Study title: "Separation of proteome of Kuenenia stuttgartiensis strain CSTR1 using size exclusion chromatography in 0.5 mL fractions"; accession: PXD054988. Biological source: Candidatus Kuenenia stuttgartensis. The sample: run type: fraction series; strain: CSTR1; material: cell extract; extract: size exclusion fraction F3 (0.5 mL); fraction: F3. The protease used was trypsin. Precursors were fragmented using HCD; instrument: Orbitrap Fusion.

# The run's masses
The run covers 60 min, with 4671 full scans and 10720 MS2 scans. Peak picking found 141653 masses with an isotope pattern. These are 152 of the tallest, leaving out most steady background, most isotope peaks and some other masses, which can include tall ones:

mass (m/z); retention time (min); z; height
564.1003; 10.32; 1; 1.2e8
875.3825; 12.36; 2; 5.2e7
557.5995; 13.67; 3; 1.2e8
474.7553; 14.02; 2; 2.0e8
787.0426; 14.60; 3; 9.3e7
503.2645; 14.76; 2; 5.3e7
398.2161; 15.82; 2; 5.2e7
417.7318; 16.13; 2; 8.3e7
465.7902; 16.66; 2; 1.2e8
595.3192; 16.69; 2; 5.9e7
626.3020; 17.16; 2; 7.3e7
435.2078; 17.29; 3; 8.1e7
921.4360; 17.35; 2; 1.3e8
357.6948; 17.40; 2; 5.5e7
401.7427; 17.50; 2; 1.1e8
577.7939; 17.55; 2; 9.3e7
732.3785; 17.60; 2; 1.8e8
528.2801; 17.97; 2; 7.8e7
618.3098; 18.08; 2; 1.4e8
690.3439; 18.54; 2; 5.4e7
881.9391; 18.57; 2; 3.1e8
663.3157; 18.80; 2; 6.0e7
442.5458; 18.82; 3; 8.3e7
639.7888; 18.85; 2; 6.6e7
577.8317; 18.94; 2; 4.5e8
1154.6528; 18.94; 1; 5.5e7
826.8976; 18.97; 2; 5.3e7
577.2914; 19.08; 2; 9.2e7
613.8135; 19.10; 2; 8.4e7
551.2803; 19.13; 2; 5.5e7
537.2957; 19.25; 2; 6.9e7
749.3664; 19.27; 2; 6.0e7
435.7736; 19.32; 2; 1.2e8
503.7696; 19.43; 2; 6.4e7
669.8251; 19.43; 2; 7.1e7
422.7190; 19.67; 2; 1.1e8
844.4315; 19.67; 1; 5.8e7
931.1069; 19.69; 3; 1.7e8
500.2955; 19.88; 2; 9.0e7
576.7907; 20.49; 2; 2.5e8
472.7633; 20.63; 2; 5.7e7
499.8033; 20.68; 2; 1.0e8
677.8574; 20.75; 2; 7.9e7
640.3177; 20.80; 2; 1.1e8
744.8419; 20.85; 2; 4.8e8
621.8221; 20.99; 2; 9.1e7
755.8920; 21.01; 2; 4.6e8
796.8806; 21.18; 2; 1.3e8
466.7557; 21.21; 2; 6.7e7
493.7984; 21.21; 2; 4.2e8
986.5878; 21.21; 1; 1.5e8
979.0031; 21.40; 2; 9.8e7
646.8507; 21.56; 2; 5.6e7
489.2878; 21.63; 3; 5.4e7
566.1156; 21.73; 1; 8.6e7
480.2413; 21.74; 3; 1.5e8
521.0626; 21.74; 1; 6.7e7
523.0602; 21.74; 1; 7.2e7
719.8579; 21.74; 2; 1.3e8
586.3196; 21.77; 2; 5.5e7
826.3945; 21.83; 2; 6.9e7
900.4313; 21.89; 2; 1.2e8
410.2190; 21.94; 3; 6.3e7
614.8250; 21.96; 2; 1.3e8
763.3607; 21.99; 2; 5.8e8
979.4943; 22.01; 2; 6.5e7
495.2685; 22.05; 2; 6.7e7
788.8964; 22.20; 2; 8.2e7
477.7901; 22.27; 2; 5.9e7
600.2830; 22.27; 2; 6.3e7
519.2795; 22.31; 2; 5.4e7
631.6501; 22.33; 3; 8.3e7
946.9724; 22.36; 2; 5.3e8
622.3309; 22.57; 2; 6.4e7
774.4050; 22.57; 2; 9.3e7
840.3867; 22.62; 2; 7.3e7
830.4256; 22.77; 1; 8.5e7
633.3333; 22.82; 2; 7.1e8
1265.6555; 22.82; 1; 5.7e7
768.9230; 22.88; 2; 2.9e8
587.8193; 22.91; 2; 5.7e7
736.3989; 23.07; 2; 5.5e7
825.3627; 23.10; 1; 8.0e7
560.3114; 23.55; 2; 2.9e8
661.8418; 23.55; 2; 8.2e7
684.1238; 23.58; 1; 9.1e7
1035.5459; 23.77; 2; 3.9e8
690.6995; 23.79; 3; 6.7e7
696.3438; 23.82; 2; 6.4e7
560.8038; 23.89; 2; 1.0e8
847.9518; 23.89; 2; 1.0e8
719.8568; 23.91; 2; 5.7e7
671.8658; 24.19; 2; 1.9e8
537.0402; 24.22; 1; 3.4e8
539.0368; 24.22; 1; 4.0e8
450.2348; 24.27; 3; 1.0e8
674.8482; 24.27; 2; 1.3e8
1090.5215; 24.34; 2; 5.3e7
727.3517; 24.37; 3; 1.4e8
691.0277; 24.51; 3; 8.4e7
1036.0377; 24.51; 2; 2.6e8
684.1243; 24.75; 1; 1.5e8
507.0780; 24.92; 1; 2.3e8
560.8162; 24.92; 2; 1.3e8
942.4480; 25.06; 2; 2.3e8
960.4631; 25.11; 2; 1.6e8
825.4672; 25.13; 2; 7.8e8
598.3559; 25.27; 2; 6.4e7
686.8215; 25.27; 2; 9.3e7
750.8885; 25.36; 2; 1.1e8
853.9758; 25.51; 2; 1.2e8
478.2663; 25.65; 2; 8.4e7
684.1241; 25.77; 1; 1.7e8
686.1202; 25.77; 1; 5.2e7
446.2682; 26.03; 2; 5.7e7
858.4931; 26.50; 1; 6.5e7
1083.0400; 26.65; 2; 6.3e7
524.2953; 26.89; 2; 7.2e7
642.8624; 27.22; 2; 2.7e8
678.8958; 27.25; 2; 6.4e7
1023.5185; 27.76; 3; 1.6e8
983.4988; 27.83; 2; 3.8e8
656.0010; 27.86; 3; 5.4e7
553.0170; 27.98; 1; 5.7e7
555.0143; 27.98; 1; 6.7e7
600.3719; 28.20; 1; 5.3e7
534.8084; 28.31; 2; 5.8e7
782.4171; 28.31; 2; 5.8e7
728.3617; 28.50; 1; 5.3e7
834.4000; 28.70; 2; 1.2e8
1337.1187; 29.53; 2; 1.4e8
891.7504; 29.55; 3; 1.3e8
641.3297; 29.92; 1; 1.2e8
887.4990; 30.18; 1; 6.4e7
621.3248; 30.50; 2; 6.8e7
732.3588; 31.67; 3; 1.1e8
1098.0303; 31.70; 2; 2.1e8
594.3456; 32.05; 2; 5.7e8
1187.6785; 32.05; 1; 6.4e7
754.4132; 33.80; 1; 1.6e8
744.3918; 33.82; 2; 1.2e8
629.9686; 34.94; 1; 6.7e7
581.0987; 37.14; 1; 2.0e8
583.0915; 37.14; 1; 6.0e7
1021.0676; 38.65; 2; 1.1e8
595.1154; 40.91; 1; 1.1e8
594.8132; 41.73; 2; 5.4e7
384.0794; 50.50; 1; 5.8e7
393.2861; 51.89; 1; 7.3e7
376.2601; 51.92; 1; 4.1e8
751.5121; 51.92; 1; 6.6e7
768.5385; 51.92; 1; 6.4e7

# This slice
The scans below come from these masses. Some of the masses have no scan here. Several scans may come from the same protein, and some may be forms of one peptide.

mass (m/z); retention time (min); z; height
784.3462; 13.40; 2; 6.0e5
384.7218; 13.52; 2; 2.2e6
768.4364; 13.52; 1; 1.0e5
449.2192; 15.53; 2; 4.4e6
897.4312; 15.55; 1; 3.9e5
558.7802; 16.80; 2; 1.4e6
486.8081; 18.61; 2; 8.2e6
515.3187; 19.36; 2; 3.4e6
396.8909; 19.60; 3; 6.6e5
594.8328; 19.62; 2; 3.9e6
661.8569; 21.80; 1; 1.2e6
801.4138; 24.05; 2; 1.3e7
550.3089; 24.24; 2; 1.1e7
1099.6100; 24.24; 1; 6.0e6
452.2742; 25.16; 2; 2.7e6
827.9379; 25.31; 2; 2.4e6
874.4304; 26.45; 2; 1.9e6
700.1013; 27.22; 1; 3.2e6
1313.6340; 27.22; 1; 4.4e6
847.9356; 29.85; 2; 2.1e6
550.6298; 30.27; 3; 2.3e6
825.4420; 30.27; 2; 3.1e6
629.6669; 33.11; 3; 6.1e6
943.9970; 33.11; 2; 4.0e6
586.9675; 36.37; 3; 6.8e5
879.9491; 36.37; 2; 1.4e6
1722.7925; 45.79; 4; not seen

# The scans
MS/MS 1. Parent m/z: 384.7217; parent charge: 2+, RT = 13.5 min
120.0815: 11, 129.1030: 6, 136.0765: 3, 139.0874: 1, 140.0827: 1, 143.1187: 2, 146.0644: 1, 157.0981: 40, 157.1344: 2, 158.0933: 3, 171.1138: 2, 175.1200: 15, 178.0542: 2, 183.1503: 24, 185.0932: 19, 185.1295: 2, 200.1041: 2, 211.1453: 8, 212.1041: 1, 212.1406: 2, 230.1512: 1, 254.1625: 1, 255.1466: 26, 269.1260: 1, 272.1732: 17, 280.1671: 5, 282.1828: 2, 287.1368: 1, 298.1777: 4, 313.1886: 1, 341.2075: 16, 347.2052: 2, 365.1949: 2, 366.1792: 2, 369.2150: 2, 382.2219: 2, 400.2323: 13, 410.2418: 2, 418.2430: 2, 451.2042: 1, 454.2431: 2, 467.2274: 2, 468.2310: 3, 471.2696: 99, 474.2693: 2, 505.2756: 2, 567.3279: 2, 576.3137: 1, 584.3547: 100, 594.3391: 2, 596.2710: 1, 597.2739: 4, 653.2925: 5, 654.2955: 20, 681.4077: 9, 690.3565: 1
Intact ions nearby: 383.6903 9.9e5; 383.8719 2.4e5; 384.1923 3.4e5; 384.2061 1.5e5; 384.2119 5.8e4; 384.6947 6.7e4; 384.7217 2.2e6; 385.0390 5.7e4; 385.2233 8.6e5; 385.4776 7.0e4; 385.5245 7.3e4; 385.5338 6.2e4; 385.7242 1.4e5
Fragment assignments:
175.12: y1 +R
272.17: y2 +P
400.23: y3 +Q
471.27: y4 +A
584.35: y5 +L
681.41: y6 +P
341.21: y6 2+
185.09: b2 +SP
298.18: b3 +L
369.22: b4 +A
158.09: y1-NH3
254.16: y2-H2O
255.15: y2-NH3
382.22: y3-H2O
454.24: y4-NH3
567.33: y5-NH3
280.17: b3-H2O
576.31: b6-H2O
157.10: a2
157.13: internal-LA-CO
183.15: internal-PL-CO
185.13: internal-LA
200.10: internal-AQ
211.15: internal-PL
282.18: internal-PLA
313.19: internal-LAQ
410.24: internal-PLAQ
First choice: SPLAQPR [99%]
From: Putative membrane protein (KsCSTR_12790, Q1Q0U0, Kuenenia stuttgartiensis)

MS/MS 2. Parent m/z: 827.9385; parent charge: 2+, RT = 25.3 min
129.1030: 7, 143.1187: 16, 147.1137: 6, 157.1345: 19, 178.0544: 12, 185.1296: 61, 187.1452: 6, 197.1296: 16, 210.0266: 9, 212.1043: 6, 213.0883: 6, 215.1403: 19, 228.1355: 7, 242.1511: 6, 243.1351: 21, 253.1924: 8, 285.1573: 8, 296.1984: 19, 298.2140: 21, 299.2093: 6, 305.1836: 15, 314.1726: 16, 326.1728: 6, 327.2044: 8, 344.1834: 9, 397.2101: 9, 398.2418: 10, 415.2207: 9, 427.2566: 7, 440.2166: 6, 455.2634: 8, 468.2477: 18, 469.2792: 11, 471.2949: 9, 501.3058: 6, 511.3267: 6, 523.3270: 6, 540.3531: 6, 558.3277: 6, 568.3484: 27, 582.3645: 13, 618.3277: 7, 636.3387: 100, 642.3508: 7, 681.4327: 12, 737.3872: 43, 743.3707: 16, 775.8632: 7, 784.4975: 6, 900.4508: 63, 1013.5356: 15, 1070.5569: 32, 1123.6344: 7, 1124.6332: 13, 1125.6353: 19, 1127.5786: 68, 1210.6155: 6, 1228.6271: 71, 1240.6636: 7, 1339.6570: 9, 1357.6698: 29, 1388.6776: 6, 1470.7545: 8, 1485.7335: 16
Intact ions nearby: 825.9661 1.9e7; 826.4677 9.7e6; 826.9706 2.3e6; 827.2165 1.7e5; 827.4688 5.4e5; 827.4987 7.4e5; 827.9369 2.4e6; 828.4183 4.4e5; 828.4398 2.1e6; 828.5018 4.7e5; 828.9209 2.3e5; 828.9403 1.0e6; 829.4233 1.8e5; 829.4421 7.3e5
Fragment assignments:
147.11: y1 +K
305.18: y3 +GT
468.25: y4 +Y
636.34: y6 +PA
737.39: y7 +T
900.45: y8 +Y
1013.54: y9 +L
1070.56: y10 +G
1127.58: y11 +G
1228.63: y12 +T
1357.67: y13 +E
1470.75: y14 +L
185.13: b2 +IA
298.21: b3 +L
427.26: b4 +E
642.35: b7 +TGG
129.10: y1-H2O
618.33: y6-H2O
1210.62: y12-H2O
1339.66: y13-H2O
157.13: a2
215.14: internal-LE-CO
228.14: internal-GGL
243.14: internal-LE
314.17: internal-ALE
326.17: internal-LET-H2O
344.18: internal-LET
415.22: internal-ALET
First choice: IALETGGLYTPAYGTK [99%]
From: BatB (KsCSTR_19100, Q1Q2F5, Kuenenia stuttgartiensis)

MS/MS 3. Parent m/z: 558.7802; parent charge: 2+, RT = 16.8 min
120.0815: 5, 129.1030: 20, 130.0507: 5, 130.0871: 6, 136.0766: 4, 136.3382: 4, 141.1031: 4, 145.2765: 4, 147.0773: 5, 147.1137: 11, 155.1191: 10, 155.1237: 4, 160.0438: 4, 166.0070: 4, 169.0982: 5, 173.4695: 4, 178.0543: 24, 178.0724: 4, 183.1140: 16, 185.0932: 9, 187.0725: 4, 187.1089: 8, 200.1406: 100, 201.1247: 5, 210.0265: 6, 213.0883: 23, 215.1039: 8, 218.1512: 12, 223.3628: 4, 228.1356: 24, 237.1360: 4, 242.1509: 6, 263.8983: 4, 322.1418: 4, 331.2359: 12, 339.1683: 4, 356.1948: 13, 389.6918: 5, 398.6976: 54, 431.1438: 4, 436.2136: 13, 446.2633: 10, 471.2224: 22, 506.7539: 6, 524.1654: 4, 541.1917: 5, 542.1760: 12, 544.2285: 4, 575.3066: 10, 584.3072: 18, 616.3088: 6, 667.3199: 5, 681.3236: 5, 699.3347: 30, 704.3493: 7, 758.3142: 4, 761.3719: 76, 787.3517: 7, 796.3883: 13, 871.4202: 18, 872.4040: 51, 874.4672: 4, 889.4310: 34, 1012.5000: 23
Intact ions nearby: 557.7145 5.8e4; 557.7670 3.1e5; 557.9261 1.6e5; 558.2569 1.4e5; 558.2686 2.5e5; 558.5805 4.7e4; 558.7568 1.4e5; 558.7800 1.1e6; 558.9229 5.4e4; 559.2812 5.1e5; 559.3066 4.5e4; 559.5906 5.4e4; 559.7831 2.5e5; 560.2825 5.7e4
Fragment assignments:
147.11: y1 +K
218.15: y2 +A
331.24: y3 +L
446.26: y4 +D
575.31: y5 +E
704.35: y6 +E
761.37: y7 +G
889.43: y8 +Q
228.14: b2 +NL
356.19: b3 +Q
129.10: y1-H2O
130.09: y1-NH3
201.12: y2-NH3
871.42: y8-H2O
872.40: y8-NH3
436.21: y8-H2O 2+
339.17: b3-NH3
200.14: a2
187.07: internal-GE
242.15: internal-LQ
431.14: internal-GEED
First choice: NLQGEEDLAK [99%]
From: peptidylprolyl isomerase (surA, Q1PW67, Kuenenia stuttgartiensis)

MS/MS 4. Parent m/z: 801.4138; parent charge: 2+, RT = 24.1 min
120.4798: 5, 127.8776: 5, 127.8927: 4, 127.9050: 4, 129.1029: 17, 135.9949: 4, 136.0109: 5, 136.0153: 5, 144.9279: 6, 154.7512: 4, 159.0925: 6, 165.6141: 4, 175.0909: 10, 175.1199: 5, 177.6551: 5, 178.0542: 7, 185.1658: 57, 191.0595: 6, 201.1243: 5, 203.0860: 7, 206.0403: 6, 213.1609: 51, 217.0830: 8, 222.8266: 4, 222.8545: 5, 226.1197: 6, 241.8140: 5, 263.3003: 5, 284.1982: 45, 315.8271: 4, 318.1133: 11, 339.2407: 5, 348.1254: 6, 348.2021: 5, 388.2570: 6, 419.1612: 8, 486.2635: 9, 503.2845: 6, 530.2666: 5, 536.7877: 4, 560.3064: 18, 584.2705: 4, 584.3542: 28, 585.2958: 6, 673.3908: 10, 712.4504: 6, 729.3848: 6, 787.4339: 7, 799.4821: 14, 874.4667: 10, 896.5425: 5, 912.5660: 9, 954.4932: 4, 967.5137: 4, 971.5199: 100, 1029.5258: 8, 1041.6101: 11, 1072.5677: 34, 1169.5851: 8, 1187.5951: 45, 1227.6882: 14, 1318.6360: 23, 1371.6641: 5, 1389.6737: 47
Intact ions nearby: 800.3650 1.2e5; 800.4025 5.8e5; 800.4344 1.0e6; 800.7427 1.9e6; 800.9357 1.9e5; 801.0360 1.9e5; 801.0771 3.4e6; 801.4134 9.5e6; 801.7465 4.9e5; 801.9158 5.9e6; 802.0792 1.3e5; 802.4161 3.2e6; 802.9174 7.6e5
Fragment assignments:
388.26: y3 +QLK
503.28: y4 +D
560.31: y5 +G
673.39: y6 +L
787.43: y7 +N
874.47: y8 +S
971.52: y9 +P
486.26: y9 2+
1072.57: y10 +T
536.79: y10 2+
1187.60: y11 +D
1318.64: y12 +M
1389.67: y13 +A
213.16: b2 +IV
284.20: b3 +A
530.27: b5 +MD
129.10: y1-H2O
954.49: y9-NH3
1169.59: y11-H2O
585.30: y11-H2O 2+
1371.66: y13-H2O
185.17: a2
175.09: internal-AM-CO
203.09: internal-AM
217.08: internal-DT
318.11: internal-AMD
348.13: internal-MDT
419.16: internal-AMDT
584.27: internal-PSNLGD
First choice: IVAMDTPSNLGDQLK [99%]
From: Putative ABC-type transport system (ATPase component) (KsCSTR_20420, Q1Q2T1, Kuenenia stuttgartiensis)
Further peaks fit a co-eluting peptide: TNKTDEEGNAIWELSKPIQAR (3+), giving y1 175.12, y5 584.35, y6 712.45, y7 799.48, y8 912.57, y9 1041.61, y10 1227.69

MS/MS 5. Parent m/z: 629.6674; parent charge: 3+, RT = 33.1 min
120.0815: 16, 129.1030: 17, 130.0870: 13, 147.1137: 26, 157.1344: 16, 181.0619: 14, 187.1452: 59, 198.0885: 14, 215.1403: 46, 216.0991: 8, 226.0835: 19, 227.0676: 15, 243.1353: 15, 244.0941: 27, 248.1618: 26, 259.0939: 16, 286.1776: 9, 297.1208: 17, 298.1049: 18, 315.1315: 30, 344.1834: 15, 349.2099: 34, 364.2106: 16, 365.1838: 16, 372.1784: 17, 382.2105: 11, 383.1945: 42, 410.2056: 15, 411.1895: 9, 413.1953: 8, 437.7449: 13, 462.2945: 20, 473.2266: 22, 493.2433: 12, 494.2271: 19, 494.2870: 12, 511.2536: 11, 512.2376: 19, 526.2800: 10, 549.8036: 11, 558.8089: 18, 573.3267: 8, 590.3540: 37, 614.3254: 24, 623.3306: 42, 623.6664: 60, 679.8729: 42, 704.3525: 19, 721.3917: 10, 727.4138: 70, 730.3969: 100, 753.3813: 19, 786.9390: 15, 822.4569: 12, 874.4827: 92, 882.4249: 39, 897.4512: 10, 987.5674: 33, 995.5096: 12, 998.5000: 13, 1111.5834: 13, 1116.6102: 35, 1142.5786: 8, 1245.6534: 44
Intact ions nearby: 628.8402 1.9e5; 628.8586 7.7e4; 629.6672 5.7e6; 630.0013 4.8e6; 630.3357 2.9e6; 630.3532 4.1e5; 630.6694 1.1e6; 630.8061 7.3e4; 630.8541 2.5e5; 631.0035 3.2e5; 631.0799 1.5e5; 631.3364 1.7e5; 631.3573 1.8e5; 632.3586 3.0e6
Fragment assignments:
147.11: y1 +K
248.16: y2 +T
349.21: y3 +T
462.29: y4 +I
590.35: y5 +Q
727.41: y6 +H
364.21: y6 2+
874.48: y7 +F
437.74: y7 2+
987.57: y8 +I
494.29: y8 2+
1116.61: y9 +E
558.81: y9 2+
1245.65: y10 +E
623.33: y10 2+
679.87: y11 2+ +L
730.40: y12 2+ +T
786.94: y13 2+ +I
822.46: y14 2+ +A
244.09: b2 +QD
315.13: b3 +A
129.10: y1-H2O
130.09: y1-NH3
573.33: y5-NH3
549.80: y9-H2O 2+
614.33: y10-H2O 2+
721.39: y12-H2O 2+
226.08: b2-H2O
227.07: b2-NH3
297.12: b3-H2O
298.10: b3-NH3
410.21: b4-H2O
411.19: b4-NH3
511.25: b5-H2O
512.24: b5-NH3
753.38: b7-H2O
882.42: b8-H2O
995.51: b9-H2O
1142.58: b10-H2O
704.35: b12-H2O 2+
216.10: a2
623.67: parent-H2O 3+
187.15: internal-IT-CO
215.14: internal-IT
243.14: internal-LE
259.09: internal-EE
286.18: internal-AIT
344.18: internal-TLE
372.18: internal-LEE
413.20: internal-FHQ
473.23: internal-TLEE
526.28: internal-IFHQ
120.08: imm F
First choice: QDAITLEEIFHQITTK [99%]
From: Putative ABC-type transport system (ATPase component) (KsCSTR_20420, Q1Q2T1, Kuenenia stuttgartiensis)

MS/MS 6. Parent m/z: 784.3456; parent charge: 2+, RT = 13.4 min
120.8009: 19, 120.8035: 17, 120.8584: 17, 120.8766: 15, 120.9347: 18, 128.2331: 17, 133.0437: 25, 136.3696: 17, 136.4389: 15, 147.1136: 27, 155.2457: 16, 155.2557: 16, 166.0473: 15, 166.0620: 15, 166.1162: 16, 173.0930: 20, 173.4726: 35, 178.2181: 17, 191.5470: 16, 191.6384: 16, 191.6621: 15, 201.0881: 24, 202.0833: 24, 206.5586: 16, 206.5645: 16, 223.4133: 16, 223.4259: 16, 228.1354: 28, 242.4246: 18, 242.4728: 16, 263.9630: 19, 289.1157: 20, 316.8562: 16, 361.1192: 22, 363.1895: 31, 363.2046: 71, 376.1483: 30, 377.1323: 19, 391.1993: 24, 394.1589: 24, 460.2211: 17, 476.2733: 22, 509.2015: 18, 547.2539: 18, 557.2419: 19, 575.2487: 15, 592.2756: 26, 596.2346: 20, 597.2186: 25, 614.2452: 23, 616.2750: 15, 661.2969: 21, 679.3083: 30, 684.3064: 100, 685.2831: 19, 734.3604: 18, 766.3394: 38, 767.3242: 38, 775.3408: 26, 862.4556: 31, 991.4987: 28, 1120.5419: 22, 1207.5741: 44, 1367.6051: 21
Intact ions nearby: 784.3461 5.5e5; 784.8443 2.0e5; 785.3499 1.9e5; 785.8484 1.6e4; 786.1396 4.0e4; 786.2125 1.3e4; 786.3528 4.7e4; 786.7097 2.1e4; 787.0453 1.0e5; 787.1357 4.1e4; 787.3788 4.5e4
Fragment assignments: -
First choice: no reliable match

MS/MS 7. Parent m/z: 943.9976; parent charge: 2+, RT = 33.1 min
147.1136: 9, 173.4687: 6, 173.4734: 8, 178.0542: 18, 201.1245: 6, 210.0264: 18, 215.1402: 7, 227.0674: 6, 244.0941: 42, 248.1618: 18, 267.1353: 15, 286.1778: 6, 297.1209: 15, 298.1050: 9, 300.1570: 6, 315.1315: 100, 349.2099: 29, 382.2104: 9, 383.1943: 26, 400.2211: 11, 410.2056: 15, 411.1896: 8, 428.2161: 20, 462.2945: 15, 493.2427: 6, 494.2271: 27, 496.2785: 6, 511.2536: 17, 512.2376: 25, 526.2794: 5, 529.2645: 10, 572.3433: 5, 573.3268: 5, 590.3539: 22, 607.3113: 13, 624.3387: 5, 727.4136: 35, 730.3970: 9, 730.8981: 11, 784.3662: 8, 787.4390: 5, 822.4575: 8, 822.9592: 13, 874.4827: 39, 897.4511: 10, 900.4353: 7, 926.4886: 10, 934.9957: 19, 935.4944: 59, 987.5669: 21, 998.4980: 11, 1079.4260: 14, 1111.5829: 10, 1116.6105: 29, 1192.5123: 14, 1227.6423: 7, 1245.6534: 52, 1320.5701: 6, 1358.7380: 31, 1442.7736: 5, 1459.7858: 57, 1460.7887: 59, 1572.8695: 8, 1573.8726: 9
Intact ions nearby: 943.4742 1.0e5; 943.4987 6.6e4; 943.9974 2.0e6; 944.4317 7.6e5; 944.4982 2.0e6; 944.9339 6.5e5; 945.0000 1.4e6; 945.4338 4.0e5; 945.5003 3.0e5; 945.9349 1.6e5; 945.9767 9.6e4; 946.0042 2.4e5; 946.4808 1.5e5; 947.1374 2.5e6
Same neutral mass as scan 5, at another charge and at about the same time. Shared peaks include that scan's y5, y6, y7, y8, y9, y10, y12 2+ and y14 2+.
Fragment assignments:
147.11: y1 +K
248.16: y2 +T
349.21: y3 +T
462.29: y4 +I
590.35: y5 +Q
727.41: y6 +H
874.48: y7 +F
987.57: y8 +I
1116.61: y9 +E
1245.65: y10 +E
1358.74: y11 +L
1459.79: y12 +T
730.40: y12 2+
1572.87: y13 +I
822.46: y14 2+ +A
244.09: b2 +QD
315.13: b3 +A
428.22: b4 +I
529.26: b5 +T
900.44: b8 +LEE
572.34: y5-H2O
573.33: y5-NH3
1227.64: y10-H2O
227.07: b2-NH3
297.12: b3-H2O
298.11: b3-NH3
410.21: b4-H2O
411.19: b4-NH3
511.25: b5-H2O
512.24: b5-NH3
624.34: b6-H2O
400.22: a4
935.00: parent-H2O 2+
935.49: parent-NH3 2+
215.14: internal-IT
286.18: internal-AIT
300.16: internal-DAI
526.28: internal-IFHQ
730.90: y12 2+ isotope
822.96: y14 2+ isotope
1460.79: y12 isotope
1573.87: y13 isotope
First choice: QDAITLEEIFHQITTK [99%]
From: Putative ABC-type transport system (ATPase component) (KsCSTR_20420, Q1Q2T1, Kuenenia stuttgartiensis)

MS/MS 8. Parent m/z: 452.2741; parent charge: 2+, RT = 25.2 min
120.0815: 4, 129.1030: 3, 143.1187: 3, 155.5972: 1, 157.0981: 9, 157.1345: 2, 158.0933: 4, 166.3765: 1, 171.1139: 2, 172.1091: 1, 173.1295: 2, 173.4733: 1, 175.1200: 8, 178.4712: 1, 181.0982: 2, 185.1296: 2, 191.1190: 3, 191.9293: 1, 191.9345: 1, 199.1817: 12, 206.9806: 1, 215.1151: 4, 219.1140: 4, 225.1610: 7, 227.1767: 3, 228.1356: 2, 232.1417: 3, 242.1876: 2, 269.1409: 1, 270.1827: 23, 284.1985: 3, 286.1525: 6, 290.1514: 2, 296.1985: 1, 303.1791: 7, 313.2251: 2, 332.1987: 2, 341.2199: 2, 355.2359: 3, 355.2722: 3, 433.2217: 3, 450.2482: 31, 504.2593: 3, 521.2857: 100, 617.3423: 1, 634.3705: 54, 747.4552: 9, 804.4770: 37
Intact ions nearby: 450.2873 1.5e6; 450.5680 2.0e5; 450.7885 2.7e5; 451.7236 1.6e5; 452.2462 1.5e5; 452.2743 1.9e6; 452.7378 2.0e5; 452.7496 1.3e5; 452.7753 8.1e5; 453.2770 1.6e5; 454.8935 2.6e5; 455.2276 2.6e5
Fragment assignments:
175.12: y1 +R
232.14: y2 +G
303.18: y3 +A
450.25: y4 +F
521.29: y5 +A
634.37: y6 +I
747.46: y7 +L
804.48: y8 +G
157.10: b2 +VG
270.18: b3 +L
158.09: y1-NH3
215.12: y2-NH3
286.15: y3-NH3
433.22: y4-NH3
504.26: y5-NH3
617.34: y6-NH3
129.10: a2
242.19: a3
143.12: internal-GL-CO
157.13: internal-IA-CO
171.11: internal-GL
185.13: internal-IA
191.12: internal-AF-CO
199.18: internal-LI-CO
219.11: internal-AF
227.18: internal-LI
284.20: internal-GLI
290.15: internal-AFA
332.20: internal-IAF
355.24: internal-GLIA
120.08: imm F
First choice: VGLIAFAGR [99%]
From: BatB (KsCSTR_19100, Q1Q2F5, Kuenenia stuttgartiensis)

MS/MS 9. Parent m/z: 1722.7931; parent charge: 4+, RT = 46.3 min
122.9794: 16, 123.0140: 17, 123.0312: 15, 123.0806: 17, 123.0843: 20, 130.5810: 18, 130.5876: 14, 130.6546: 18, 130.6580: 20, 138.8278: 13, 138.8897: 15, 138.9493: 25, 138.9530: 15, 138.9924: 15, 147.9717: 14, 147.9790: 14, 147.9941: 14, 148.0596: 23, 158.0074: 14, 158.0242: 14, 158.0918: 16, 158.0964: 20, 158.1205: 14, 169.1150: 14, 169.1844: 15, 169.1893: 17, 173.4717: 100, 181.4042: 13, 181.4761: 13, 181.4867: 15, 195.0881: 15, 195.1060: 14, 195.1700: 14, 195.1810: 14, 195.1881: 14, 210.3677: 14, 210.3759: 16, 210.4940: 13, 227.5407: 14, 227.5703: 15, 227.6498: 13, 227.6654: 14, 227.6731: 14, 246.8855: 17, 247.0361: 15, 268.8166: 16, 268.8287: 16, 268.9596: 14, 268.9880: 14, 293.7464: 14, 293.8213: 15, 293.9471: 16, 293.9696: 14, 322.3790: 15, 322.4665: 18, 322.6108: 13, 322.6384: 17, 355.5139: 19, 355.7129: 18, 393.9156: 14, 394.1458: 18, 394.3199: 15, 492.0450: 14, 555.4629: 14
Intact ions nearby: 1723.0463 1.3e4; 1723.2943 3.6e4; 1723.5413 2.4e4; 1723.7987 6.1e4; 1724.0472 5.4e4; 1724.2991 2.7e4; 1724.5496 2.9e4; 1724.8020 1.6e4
Fragment assignments: -
First choice: no reliable match

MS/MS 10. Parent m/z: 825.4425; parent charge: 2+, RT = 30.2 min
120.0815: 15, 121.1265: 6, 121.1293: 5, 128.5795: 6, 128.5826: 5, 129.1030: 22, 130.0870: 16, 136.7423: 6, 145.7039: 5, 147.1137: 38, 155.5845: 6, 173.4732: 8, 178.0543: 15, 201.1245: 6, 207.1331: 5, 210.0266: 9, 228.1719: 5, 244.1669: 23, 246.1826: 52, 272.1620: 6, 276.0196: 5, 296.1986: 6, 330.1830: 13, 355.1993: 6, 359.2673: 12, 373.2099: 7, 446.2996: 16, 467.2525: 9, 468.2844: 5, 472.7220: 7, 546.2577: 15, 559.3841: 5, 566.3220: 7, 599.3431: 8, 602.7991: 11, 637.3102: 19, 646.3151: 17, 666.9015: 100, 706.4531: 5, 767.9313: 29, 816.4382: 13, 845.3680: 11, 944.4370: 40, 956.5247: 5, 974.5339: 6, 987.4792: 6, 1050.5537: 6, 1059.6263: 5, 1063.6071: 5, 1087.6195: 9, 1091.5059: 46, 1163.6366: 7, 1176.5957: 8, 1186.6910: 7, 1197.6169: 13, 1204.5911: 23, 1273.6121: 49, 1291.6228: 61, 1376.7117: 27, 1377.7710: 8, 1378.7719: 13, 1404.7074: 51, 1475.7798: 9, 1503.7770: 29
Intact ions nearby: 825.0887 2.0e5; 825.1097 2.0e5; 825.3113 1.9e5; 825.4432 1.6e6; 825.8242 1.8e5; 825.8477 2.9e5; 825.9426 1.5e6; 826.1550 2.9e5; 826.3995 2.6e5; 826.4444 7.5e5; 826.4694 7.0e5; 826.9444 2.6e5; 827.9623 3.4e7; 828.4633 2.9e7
Fragment assignments:
147.11: y1 +K
246.18: y2 +V
359.27: y3 +I
446.30: y4 +S
559.38: y5 +L
706.45: y6 +F
1063.61: y9 +EEV
666.90: y11 2+ +IR
767.93: y13 2+ +SD
845.37: b7
944.44: b8 +V
472.72: b8 2+
1091.51: b9 +F
546.26: b9 2+
1204.59: b10 +L
602.80: b10 2+
1291.62: b11 +S
646.32: b11 2+
1404.71: b12 +I
1503.78: b13 +V
129.10: y1-H2O
130.09: y1-NH3
228.17: y2-H2O
1273.61: b11-H2O
637.31: b11-H2O 2+
1176.60: a10
1376.71: a12
1475.78: a13
816.44: parent-H2O 2+
201.12: internal-LS
120.08: imm F
First choice: DSDIREEVFLSIVK [99%]
From: Putative ABC-type transport system (ATPase component) (KsCSTR_20420, Q1Q2T1, Kuenenia stuttgartiensis)

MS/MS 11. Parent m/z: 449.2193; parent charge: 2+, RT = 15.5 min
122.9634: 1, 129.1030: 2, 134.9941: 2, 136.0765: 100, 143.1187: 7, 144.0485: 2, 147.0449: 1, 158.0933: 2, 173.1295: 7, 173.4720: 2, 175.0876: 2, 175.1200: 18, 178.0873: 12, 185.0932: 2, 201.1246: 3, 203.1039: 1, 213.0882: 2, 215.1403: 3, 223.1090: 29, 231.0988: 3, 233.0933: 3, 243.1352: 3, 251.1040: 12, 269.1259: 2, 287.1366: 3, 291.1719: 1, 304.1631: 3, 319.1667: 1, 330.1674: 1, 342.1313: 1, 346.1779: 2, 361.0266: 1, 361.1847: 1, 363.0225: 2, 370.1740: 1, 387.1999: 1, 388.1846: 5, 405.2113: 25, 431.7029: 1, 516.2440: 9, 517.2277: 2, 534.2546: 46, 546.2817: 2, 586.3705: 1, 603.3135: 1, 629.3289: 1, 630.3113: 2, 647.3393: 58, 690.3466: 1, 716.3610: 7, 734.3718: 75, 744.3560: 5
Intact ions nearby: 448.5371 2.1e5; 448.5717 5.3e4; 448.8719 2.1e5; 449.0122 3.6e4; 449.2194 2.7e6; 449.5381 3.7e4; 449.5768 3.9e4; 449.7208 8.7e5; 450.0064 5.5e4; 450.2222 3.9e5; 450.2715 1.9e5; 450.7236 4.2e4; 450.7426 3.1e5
Fragment assignments:
175.12: y1 +R
304.16: y2 +E
405.21: y3 +T
534.25: y4 +E
647.34: y5 +I
734.37: y6 +S
251.10: b2 +YS
158.09: y1-NH3
287.14: y2-NH3
387.20: y3-H2O
388.18: y3-NH3
516.24: y4-H2O
517.23: y4-NH3
629.33: y5-H2O
630.31: y5-NH3
716.36: y6-H2O
233.09: b2-H2O
346.18: b3-H2O
223.11: a2
173.13: internal-SI-CO
201.12: internal-SI
203.10: internal-ET-CO
213.09: internal-ET-H2O
215.14: internal-IE-CO
231.10: internal-ET
243.14: internal-IE
330.17: internal-SIE
136.08: imm Y
First choice: YSIETER [99%]
From: Putative ABC-type transport system (ATPase component) (KsCSTR_20420, Q1Q2T1, Kuenenia stuttgartiensis)

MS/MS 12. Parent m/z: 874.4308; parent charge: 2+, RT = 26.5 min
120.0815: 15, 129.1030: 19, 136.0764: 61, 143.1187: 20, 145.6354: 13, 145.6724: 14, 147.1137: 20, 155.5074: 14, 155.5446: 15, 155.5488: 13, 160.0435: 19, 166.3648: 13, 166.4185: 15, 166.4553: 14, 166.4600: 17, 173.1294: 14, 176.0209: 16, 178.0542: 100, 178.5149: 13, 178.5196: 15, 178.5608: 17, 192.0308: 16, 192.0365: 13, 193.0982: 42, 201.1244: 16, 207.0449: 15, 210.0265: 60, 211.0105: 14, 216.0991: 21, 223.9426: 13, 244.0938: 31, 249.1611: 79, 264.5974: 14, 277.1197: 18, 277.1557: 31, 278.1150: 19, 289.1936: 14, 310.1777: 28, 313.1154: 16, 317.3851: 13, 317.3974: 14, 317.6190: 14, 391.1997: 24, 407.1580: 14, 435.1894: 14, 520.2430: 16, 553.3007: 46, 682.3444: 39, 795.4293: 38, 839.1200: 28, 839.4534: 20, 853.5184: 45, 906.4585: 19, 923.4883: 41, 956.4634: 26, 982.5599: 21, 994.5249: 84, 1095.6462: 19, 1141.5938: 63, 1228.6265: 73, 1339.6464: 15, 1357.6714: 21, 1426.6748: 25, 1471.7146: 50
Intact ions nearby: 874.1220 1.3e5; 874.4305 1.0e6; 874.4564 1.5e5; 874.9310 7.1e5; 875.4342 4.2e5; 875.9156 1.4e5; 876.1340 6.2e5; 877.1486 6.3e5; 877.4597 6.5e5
Fragment assignments:
147.11: y1 +K
310.18: y2 +Y
553.30: y5 +GSV
682.34: y6 +E
795.43: y7 +I
923.49: y8 +Q
994.52: y9 +A
1141.59: y10 +F
1228.63: y11 +S
1357.67: y12 +E
1471.71: y13 +N
277.16: b2 +IY
391.20: b3 +N
520.24: b4 +E
129.10: y1-H2O
906.46: y8-NH3
249.16: a2
216.10: internal-NE-CO
244.09: internal-NE
278.12: internal-YN
407.16: internal-YNE
435.19: internal-ESFA
120.08: imm F
136.08: imm Y
First choice: IYNESFAQIEGSVYK [99%]
From: BatB (KsCSTR_19100, Q1Q2F5, Kuenenia stuttgartiensis)

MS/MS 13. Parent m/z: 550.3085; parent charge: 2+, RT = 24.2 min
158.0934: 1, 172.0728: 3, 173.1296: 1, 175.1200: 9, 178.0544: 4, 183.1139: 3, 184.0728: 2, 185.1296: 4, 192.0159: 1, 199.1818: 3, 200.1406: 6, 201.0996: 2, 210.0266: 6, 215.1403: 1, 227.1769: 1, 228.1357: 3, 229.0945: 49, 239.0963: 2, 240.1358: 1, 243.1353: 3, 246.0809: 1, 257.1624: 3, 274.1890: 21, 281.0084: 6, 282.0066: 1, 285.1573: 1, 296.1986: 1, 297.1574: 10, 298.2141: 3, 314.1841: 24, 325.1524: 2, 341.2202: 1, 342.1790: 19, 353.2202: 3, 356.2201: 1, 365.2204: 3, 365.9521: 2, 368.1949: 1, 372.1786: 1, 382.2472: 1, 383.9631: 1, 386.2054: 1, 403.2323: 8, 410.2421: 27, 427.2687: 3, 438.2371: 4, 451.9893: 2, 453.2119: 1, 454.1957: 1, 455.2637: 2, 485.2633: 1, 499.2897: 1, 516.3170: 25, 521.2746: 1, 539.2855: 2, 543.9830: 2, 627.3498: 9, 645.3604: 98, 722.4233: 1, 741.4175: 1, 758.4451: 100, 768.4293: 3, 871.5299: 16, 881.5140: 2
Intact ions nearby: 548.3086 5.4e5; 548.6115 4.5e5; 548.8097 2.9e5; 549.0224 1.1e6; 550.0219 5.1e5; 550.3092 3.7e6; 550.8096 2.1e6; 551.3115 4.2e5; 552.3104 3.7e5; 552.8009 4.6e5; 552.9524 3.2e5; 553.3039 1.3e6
Fragment assignments:
175.12: y1 +R
274.19: y2 +V
403.23: y3 +E
516.32: y4 +L
645.36: y5 +E
758.45: y6 +I
871.53: y7 +L
229.09: b3 +GGN
342.18: b4 +L
455.26: b5 +I
158.09: y1-NH3
257.16: y2-NH3
386.21: y3-NH3
499.29: y4-NH3
627.35: y5-H2O
741.42: y6-NH3
325.15: b4-NH3
438.24: b5-NH3
201.10: a3
314.18: a4
427.27: a5
172.07: internal-GN
199.18: internal-LI-CO
200.14: internal-NL-CO
215.14: internal-IE-CO
227.18: internal-LI
228.14: internal-NL
243.14: internal-IE
285.16: internal-GNL
341.22: internal-NLI
356.22: internal-LIE
372.18: internal-ELE
485.26: internal-IELE
First choice: GGNLIELEVR [99%]
From: Putative ABC-type transport system (ATPase component) (KsCSTR_20420, Q1Q2T1, Kuenenia stuttgartiensis)

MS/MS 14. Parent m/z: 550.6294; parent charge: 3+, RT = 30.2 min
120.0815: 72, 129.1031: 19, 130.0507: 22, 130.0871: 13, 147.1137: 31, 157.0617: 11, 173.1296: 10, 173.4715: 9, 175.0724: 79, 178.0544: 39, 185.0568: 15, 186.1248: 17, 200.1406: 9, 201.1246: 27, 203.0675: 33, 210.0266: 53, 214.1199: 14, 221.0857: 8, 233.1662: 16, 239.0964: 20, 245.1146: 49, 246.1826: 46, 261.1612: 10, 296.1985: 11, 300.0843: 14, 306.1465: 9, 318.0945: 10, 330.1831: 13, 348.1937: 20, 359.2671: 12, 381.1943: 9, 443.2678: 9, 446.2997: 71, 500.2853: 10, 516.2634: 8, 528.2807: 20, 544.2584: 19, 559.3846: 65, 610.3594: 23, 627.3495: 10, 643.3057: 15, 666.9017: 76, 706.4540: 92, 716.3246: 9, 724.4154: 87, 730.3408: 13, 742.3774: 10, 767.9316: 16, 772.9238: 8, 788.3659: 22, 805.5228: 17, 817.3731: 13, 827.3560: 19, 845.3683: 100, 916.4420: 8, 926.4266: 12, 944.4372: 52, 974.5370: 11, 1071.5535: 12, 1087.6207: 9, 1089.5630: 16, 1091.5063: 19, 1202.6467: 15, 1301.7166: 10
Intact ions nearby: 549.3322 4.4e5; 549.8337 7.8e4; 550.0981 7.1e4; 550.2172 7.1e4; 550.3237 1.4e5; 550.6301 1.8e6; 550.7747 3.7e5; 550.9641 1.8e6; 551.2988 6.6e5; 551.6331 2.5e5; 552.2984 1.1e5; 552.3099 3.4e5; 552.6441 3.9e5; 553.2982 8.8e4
Same neutral mass as scan 10, at another charge and at about the same time. Shared peaks include scan 10's y1, y2, y3, y4, y5, y6, y11 2+ and y13 2+.
Fragment assignments:
147.11: y1 +K
246.18: y2 +V
359.27: y3 +I
446.30: y4 +S
559.38: y5 +L
706.45: y6 +F
805.52: y7 +V
610.36: y10 2+ +REE
666.90: y11 2+ +I
724.42: y12 2+ +D
767.93: y13 2+ +S
203.07: b2 +DS
318.09: b3 +D
716.32: b6 +IRE
845.37: b7 +E
944.44: b8 +V
1091.51: b9 +F
129.10: y1-H2O
130.09: y1-NH3
185.06: b2-H2O
300.08: b3-H2O
827.36: b7-H2O
926.43: b8-H2O
175.07: a2
817.37: a7
916.44: a8
173.13: internal-LS-CO
201.12: internal-LS
233.17: internal-FL-CO
261.16: internal-FL
330.18: internal-FLS-H2O
348.19: internal-FLS
528.28: internal-IREE
120.08: imm F
First choice: DSDIREEVFLSIVK [99%]
From: Putative ABC-type transport system (ATPase component) (KsCSTR_20420, Q1Q2T1, Kuenenia stuttgartiensis)

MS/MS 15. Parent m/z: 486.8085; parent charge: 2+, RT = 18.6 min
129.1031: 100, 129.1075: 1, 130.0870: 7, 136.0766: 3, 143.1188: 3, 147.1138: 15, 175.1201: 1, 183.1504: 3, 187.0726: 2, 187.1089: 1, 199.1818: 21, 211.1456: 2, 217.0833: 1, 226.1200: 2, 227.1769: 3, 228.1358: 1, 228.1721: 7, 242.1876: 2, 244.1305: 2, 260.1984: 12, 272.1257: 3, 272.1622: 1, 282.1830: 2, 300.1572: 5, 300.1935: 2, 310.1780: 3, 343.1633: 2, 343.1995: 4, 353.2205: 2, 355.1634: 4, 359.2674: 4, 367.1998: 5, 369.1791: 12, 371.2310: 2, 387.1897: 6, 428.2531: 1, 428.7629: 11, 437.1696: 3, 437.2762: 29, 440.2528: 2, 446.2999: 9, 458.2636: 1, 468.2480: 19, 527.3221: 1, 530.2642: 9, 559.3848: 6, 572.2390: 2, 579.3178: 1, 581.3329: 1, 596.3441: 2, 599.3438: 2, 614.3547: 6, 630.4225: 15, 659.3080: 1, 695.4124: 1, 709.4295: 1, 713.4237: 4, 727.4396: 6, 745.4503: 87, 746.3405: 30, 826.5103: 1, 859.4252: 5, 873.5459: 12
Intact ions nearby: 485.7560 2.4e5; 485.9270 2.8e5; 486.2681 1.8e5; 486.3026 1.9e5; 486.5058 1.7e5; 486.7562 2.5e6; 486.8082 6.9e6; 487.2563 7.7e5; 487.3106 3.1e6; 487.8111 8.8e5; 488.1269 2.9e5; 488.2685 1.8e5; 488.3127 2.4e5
Fragment assignments:
147.11: y1 +K
260.20: y2 +I
359.27: y3 +V
446.30: y4 +S
559.38: y5 +L
630.42: y6 +A
745.45: y7 +D
873.55: y8 +K
437.28: y8 2+
228.17: b2 +VK
343.20: b3 +D
527.32: b5 +AL
614.35: b6 +S
713.42: b7 +V
826.51: b8 +I
129.10: y1-H2O
130.09: y1-NH3
242.19: y2-H2O
727.44: y7-H2O
428.76: y8-NH3 2+
211.15: b2-NH3
596.34: b6-H2O
695.41: b7-H2O
187.07: internal-DA
187.11: internal-SV
244.13: internal-KD
272.16: internal-ALS
282.18: internal-LSV-H2O
300.16: internal-DAL
300.19: internal-LSV
371.23: internal-ALSV
387.19: internal-DALS
428.25: internal-KDAL
First choice: VKDALSVIK [99%]
From: Putative ABC-type transport system (ATPase component) (KsCSTR_20420, Q1Q2T1, Kuenenia stuttgartiensis)
Further peaks fit a co-eluting peptide: LISEYGYK (2+), giving b2 227.18, y2 310.18, y3 367.20, y4 530.26, y5 659.31, y6 746.34, y7 859.43

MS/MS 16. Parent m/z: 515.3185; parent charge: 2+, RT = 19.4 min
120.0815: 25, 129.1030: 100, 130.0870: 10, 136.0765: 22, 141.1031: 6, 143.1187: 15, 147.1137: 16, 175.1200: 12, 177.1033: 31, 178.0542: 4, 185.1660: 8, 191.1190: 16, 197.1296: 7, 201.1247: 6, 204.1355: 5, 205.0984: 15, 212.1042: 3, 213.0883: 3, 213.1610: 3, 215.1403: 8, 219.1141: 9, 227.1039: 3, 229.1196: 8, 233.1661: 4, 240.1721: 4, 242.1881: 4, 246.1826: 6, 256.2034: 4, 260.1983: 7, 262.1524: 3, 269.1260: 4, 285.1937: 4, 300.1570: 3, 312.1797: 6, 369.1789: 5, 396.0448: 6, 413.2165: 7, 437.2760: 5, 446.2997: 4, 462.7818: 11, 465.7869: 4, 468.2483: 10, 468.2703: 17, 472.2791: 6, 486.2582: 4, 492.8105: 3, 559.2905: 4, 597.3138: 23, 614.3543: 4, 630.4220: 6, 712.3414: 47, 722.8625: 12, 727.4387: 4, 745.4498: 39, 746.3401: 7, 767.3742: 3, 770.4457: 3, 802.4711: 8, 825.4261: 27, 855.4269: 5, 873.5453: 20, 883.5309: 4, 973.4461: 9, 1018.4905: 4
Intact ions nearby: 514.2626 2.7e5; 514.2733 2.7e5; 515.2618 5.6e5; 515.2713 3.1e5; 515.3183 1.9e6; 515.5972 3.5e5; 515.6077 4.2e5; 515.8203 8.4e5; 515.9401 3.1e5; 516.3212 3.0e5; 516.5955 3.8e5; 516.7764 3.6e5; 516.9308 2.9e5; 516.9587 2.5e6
Relative to scan 15, this peptide measures about 57.02 Da heavier. Recurring here: that scan's y1, y2, y4, y6, y7, y8 and y8 2+. Shifted by that mass: that scan's b2 to 285.19, b7 to 770.45, b8 to 883.53.
Fragment assignments:
147.11: y1 +K
260.20: y2 +I
446.30: y4 +SV
630.42: y6 +AL
745.45: y7 +D
873.55: y8 +K
437.28: y8 2+
285.19: b2 +[+57.0215]-VK
770.45: b7
883.53: b8 +I
130.09: y1-NH3
242.19: y2-H2O
215.14: y4-NH3 2+
727.44: y7-H2O
129.10: a1
300.16: internal-DAL
First choice: [+57.0215]-VKDALSVIK [85%]
From: Putative ABC-type transport system (ATPase component) (KsCSTR_20420, Q1Q2T1, Kuenenia stuttgartiensis)

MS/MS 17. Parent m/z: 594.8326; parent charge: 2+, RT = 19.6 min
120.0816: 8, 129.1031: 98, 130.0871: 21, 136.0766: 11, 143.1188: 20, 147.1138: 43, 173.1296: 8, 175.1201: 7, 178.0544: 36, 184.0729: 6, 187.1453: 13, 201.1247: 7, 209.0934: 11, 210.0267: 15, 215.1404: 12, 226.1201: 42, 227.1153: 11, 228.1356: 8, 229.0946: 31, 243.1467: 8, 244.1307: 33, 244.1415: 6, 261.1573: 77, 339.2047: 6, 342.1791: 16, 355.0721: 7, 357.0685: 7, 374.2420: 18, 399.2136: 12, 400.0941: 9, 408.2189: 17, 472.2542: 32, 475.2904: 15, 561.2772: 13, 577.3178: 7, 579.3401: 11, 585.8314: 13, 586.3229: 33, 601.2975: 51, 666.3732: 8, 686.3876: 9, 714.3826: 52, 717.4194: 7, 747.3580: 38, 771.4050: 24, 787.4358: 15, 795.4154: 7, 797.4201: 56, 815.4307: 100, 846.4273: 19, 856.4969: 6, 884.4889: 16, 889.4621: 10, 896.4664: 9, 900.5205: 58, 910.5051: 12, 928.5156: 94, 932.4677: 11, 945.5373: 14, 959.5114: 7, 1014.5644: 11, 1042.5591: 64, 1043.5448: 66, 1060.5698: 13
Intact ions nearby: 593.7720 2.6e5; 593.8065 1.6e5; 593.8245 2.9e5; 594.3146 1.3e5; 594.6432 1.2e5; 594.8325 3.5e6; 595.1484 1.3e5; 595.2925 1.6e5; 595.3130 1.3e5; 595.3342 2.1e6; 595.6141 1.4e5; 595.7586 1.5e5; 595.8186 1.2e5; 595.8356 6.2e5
Fragment assignments:
147.11: y1 +K
261.16: y2 +N
374.24: y3 +L
475.29: y4 +T
717.42: y6 +EI
945.54: y8 +LD
244.14: b2 +SR
472.25: b4 +LD
601.30: b5 +E
714.38: b6 +I
815.43: b7 +T
408.22: b7 2+
928.52: b8 +L
1042.56: b9 +N
129.10: y1-H2O
130.09: y1-NH3
243.15: y2-H2O
244.13: y2-NH3
227.12: b2-NH3
797.42: b7-H2O
399.21: b7-H2O 2+
910.51: b8-H2O
686.39: a6
787.44: a7
900.52: a8
1014.56: a9
585.83: parent-H2O 2+
586.32: parent-NH3 2+
187.15: internal-IT-CO
215.14: internal-IT
228.14: internal-LN
First choice: SRLDEITLNK [99%]
From: BatB (KsCSTR_19100, Q1Q2F5, Kuenenia stuttgartiensis)
Further peaks fit a co-eluting peptide: ENQSDISLTESPGHLR (3+), giving y1 175.12, y5 579.34, y6 666.37, y7 795.42, y8 896.47

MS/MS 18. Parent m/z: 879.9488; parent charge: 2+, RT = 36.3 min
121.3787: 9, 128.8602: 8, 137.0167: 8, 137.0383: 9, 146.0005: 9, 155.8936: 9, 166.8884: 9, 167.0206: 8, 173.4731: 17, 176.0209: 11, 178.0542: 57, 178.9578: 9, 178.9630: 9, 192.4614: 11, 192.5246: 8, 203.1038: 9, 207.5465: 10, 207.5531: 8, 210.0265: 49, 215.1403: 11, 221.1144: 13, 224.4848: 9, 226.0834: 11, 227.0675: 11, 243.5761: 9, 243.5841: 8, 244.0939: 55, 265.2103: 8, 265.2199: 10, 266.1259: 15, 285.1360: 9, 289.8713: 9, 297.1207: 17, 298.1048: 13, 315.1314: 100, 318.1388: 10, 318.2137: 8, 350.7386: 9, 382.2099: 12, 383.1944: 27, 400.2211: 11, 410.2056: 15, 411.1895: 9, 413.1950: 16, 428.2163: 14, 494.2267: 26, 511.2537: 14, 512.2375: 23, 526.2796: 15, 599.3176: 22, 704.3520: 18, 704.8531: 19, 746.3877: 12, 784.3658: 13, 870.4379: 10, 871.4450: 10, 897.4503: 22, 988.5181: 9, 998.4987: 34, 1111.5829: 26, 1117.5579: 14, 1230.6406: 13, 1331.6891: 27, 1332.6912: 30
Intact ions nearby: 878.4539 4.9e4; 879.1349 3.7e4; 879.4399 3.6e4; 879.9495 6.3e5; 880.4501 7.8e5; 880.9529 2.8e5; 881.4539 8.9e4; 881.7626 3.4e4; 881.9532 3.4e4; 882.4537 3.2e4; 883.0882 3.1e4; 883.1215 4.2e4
Relative to scan 5, the neutral mass is about 128.10 Da lighter. Shared peaks include that scan's b2 and b3. Moved by the same mass: scan 5's y3 to 221.11 (y2 here), y6 to 599.32 (y5 here), y7 to 746.39 (y6 here), y9 to 988.52 (y8 here), y10 to 1117.56 (y9 here).
Fragment assignments:
221.11: y2 +TT
599.32: y5 +HQI
746.39: y6 +F
988.52: y8 +EI
1117.56: y9 +E
1230.64: y10 +L
1331.69: y11 +T
244.09: b2 +QD
315.13: b3 +A
428.22: b4 +I
203.10: y2-H2O
226.08: b2-H2O
227.07: b2-NH3
297.12: b3-H2O
298.10: b3-NH3
410.21: b4-H2O
411.19: b4-NH3
511.25: b5-H2O
512.24: b5-NH3
704.35: b12-H2O 2+
400.22: a4
871.45: parent-NH3 2+
215.14: internal-IT
266.13: internal-HQ
285.14: internal-FH
413.20: internal-FHQ
526.28: internal-IFHQ
704.85: b12-H2O 2+ isotope
1332.69: y11 isotope
First choice: QDAITLEEIFHQITT [99%]
From: Putative ABC-type transport system (ATPase component) (KsCSTR_20420, Q1Q2T1, Kuenenia stuttgartiensis)

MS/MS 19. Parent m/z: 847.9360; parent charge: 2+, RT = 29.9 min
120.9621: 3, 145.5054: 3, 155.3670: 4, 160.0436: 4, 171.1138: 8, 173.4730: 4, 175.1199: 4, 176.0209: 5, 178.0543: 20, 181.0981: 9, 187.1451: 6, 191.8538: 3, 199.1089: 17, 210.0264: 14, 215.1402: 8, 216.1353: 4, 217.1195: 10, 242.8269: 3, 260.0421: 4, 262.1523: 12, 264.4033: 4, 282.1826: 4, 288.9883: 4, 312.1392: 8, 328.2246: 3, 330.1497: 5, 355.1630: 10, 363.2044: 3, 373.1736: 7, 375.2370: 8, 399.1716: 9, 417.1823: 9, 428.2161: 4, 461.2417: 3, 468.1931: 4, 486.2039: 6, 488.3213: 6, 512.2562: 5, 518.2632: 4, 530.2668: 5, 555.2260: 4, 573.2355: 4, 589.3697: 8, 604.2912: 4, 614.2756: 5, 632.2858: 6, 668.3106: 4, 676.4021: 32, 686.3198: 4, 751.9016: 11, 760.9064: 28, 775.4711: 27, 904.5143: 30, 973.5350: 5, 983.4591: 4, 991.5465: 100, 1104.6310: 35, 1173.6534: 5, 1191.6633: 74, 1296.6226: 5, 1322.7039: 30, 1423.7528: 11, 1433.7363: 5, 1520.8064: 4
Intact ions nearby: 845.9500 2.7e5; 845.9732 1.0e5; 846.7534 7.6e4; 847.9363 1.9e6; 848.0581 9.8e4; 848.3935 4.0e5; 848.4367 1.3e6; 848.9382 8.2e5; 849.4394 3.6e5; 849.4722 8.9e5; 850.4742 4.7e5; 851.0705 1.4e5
Fragment assignments: -
First choice: unknown

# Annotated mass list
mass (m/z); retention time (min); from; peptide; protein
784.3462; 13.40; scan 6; unknown; -
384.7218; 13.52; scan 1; SPLAQPR; Putative membrane protein (Q1Q0U0)
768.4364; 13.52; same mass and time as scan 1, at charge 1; SPLAQPR; Putative membrane protein (Q1Q0U0)
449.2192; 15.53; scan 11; YSIETER; Putative ABC-type transport system (ATPase component) (Q1Q2T1)
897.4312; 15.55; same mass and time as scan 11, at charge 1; YSIETER; Putative ABC-type transport system (ATPase component) (Q1Q2T1)
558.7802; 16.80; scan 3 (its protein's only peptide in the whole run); NLQGEEDLAK; surA (rests on one peptide)
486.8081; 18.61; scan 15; VKDALSVIK; Putative ABC-type transport system (ATPase component) (Q1Q2T1)
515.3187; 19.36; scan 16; [+57.0215]-VKDALSVIK; Putative ABC-type transport system (ATPase component) (Q1Q2T1)
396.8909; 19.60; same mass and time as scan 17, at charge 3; SRLDEITLNK; BatB (Q1Q2F5)
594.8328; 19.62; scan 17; SRLDEITLNK; BatB (Q1Q2F5)
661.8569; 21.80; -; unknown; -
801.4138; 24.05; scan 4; IVAMDTPSNLGDQLK; Putative ABC-type transport system (ATPase component) (Q1Q2T1)
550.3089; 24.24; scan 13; GGNLIELEVR; Putative ABC-type transport system (ATPase component) (Q1Q2T1)
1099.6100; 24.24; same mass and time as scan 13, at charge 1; GGNLIELEVR; Putative ABC-type transport system (ATPase component) (Q1Q2T1)
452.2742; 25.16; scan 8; VGLIAFAGR; BatB (Q1Q2F5)
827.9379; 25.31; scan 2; IALETGGLYTPAYGTK; BatB (Q1Q2F5)
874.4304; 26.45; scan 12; IYNESFAQIEGSVYK; BatB (Q1Q2F5)
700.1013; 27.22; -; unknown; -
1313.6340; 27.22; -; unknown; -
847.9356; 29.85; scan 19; unknown; -
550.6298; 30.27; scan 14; DSDIREEVFLSIVK; Putative ABC-type transport system (ATPase component) (Q1Q2T1)
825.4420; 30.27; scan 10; DSDIREEVFLSIVK; Putative ABC-type transport system (ATPase component) (Q1Q2T1)
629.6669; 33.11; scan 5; QDAITLEEIFHQITTK; Putative ABC-type transport system (ATPase component) (Q1Q2T1)
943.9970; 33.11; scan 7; QDAITLEEIFHQITTK; Putative ABC-type transport system (ATPase component) (Q1Q2T1)
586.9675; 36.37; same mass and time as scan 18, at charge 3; QDAITLEEIFHQITT; Putative ABC-type transport system (ATPase component) (Q1Q2T1)
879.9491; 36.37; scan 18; QDAITLEEIFHQITT; Putative ABC-type transport system (ATPase component) (Q1Q2T1)
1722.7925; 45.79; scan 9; unknown; -

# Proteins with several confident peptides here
- Scans 2, 8, 12 and 17: 4 peptides of BatB (KsCSTR_19100, Q1Q2F5, Kuenenia stuttgartiensis). These scans cover residues 130-138, 254-279 and 285-299 of its 333 residues.
- Scans 4, 5, 7, 10, 11, 13, 14, 15, 16 and 18: 7 peptides of Putative ABC-type transport system (ATPase component) (KsCSTR_20420, Q1Q2T1, Kuenenia stuttgartiensis). These scans cover residues 209-233, 239-247, 263-283 and 293-308 of its 314 residues.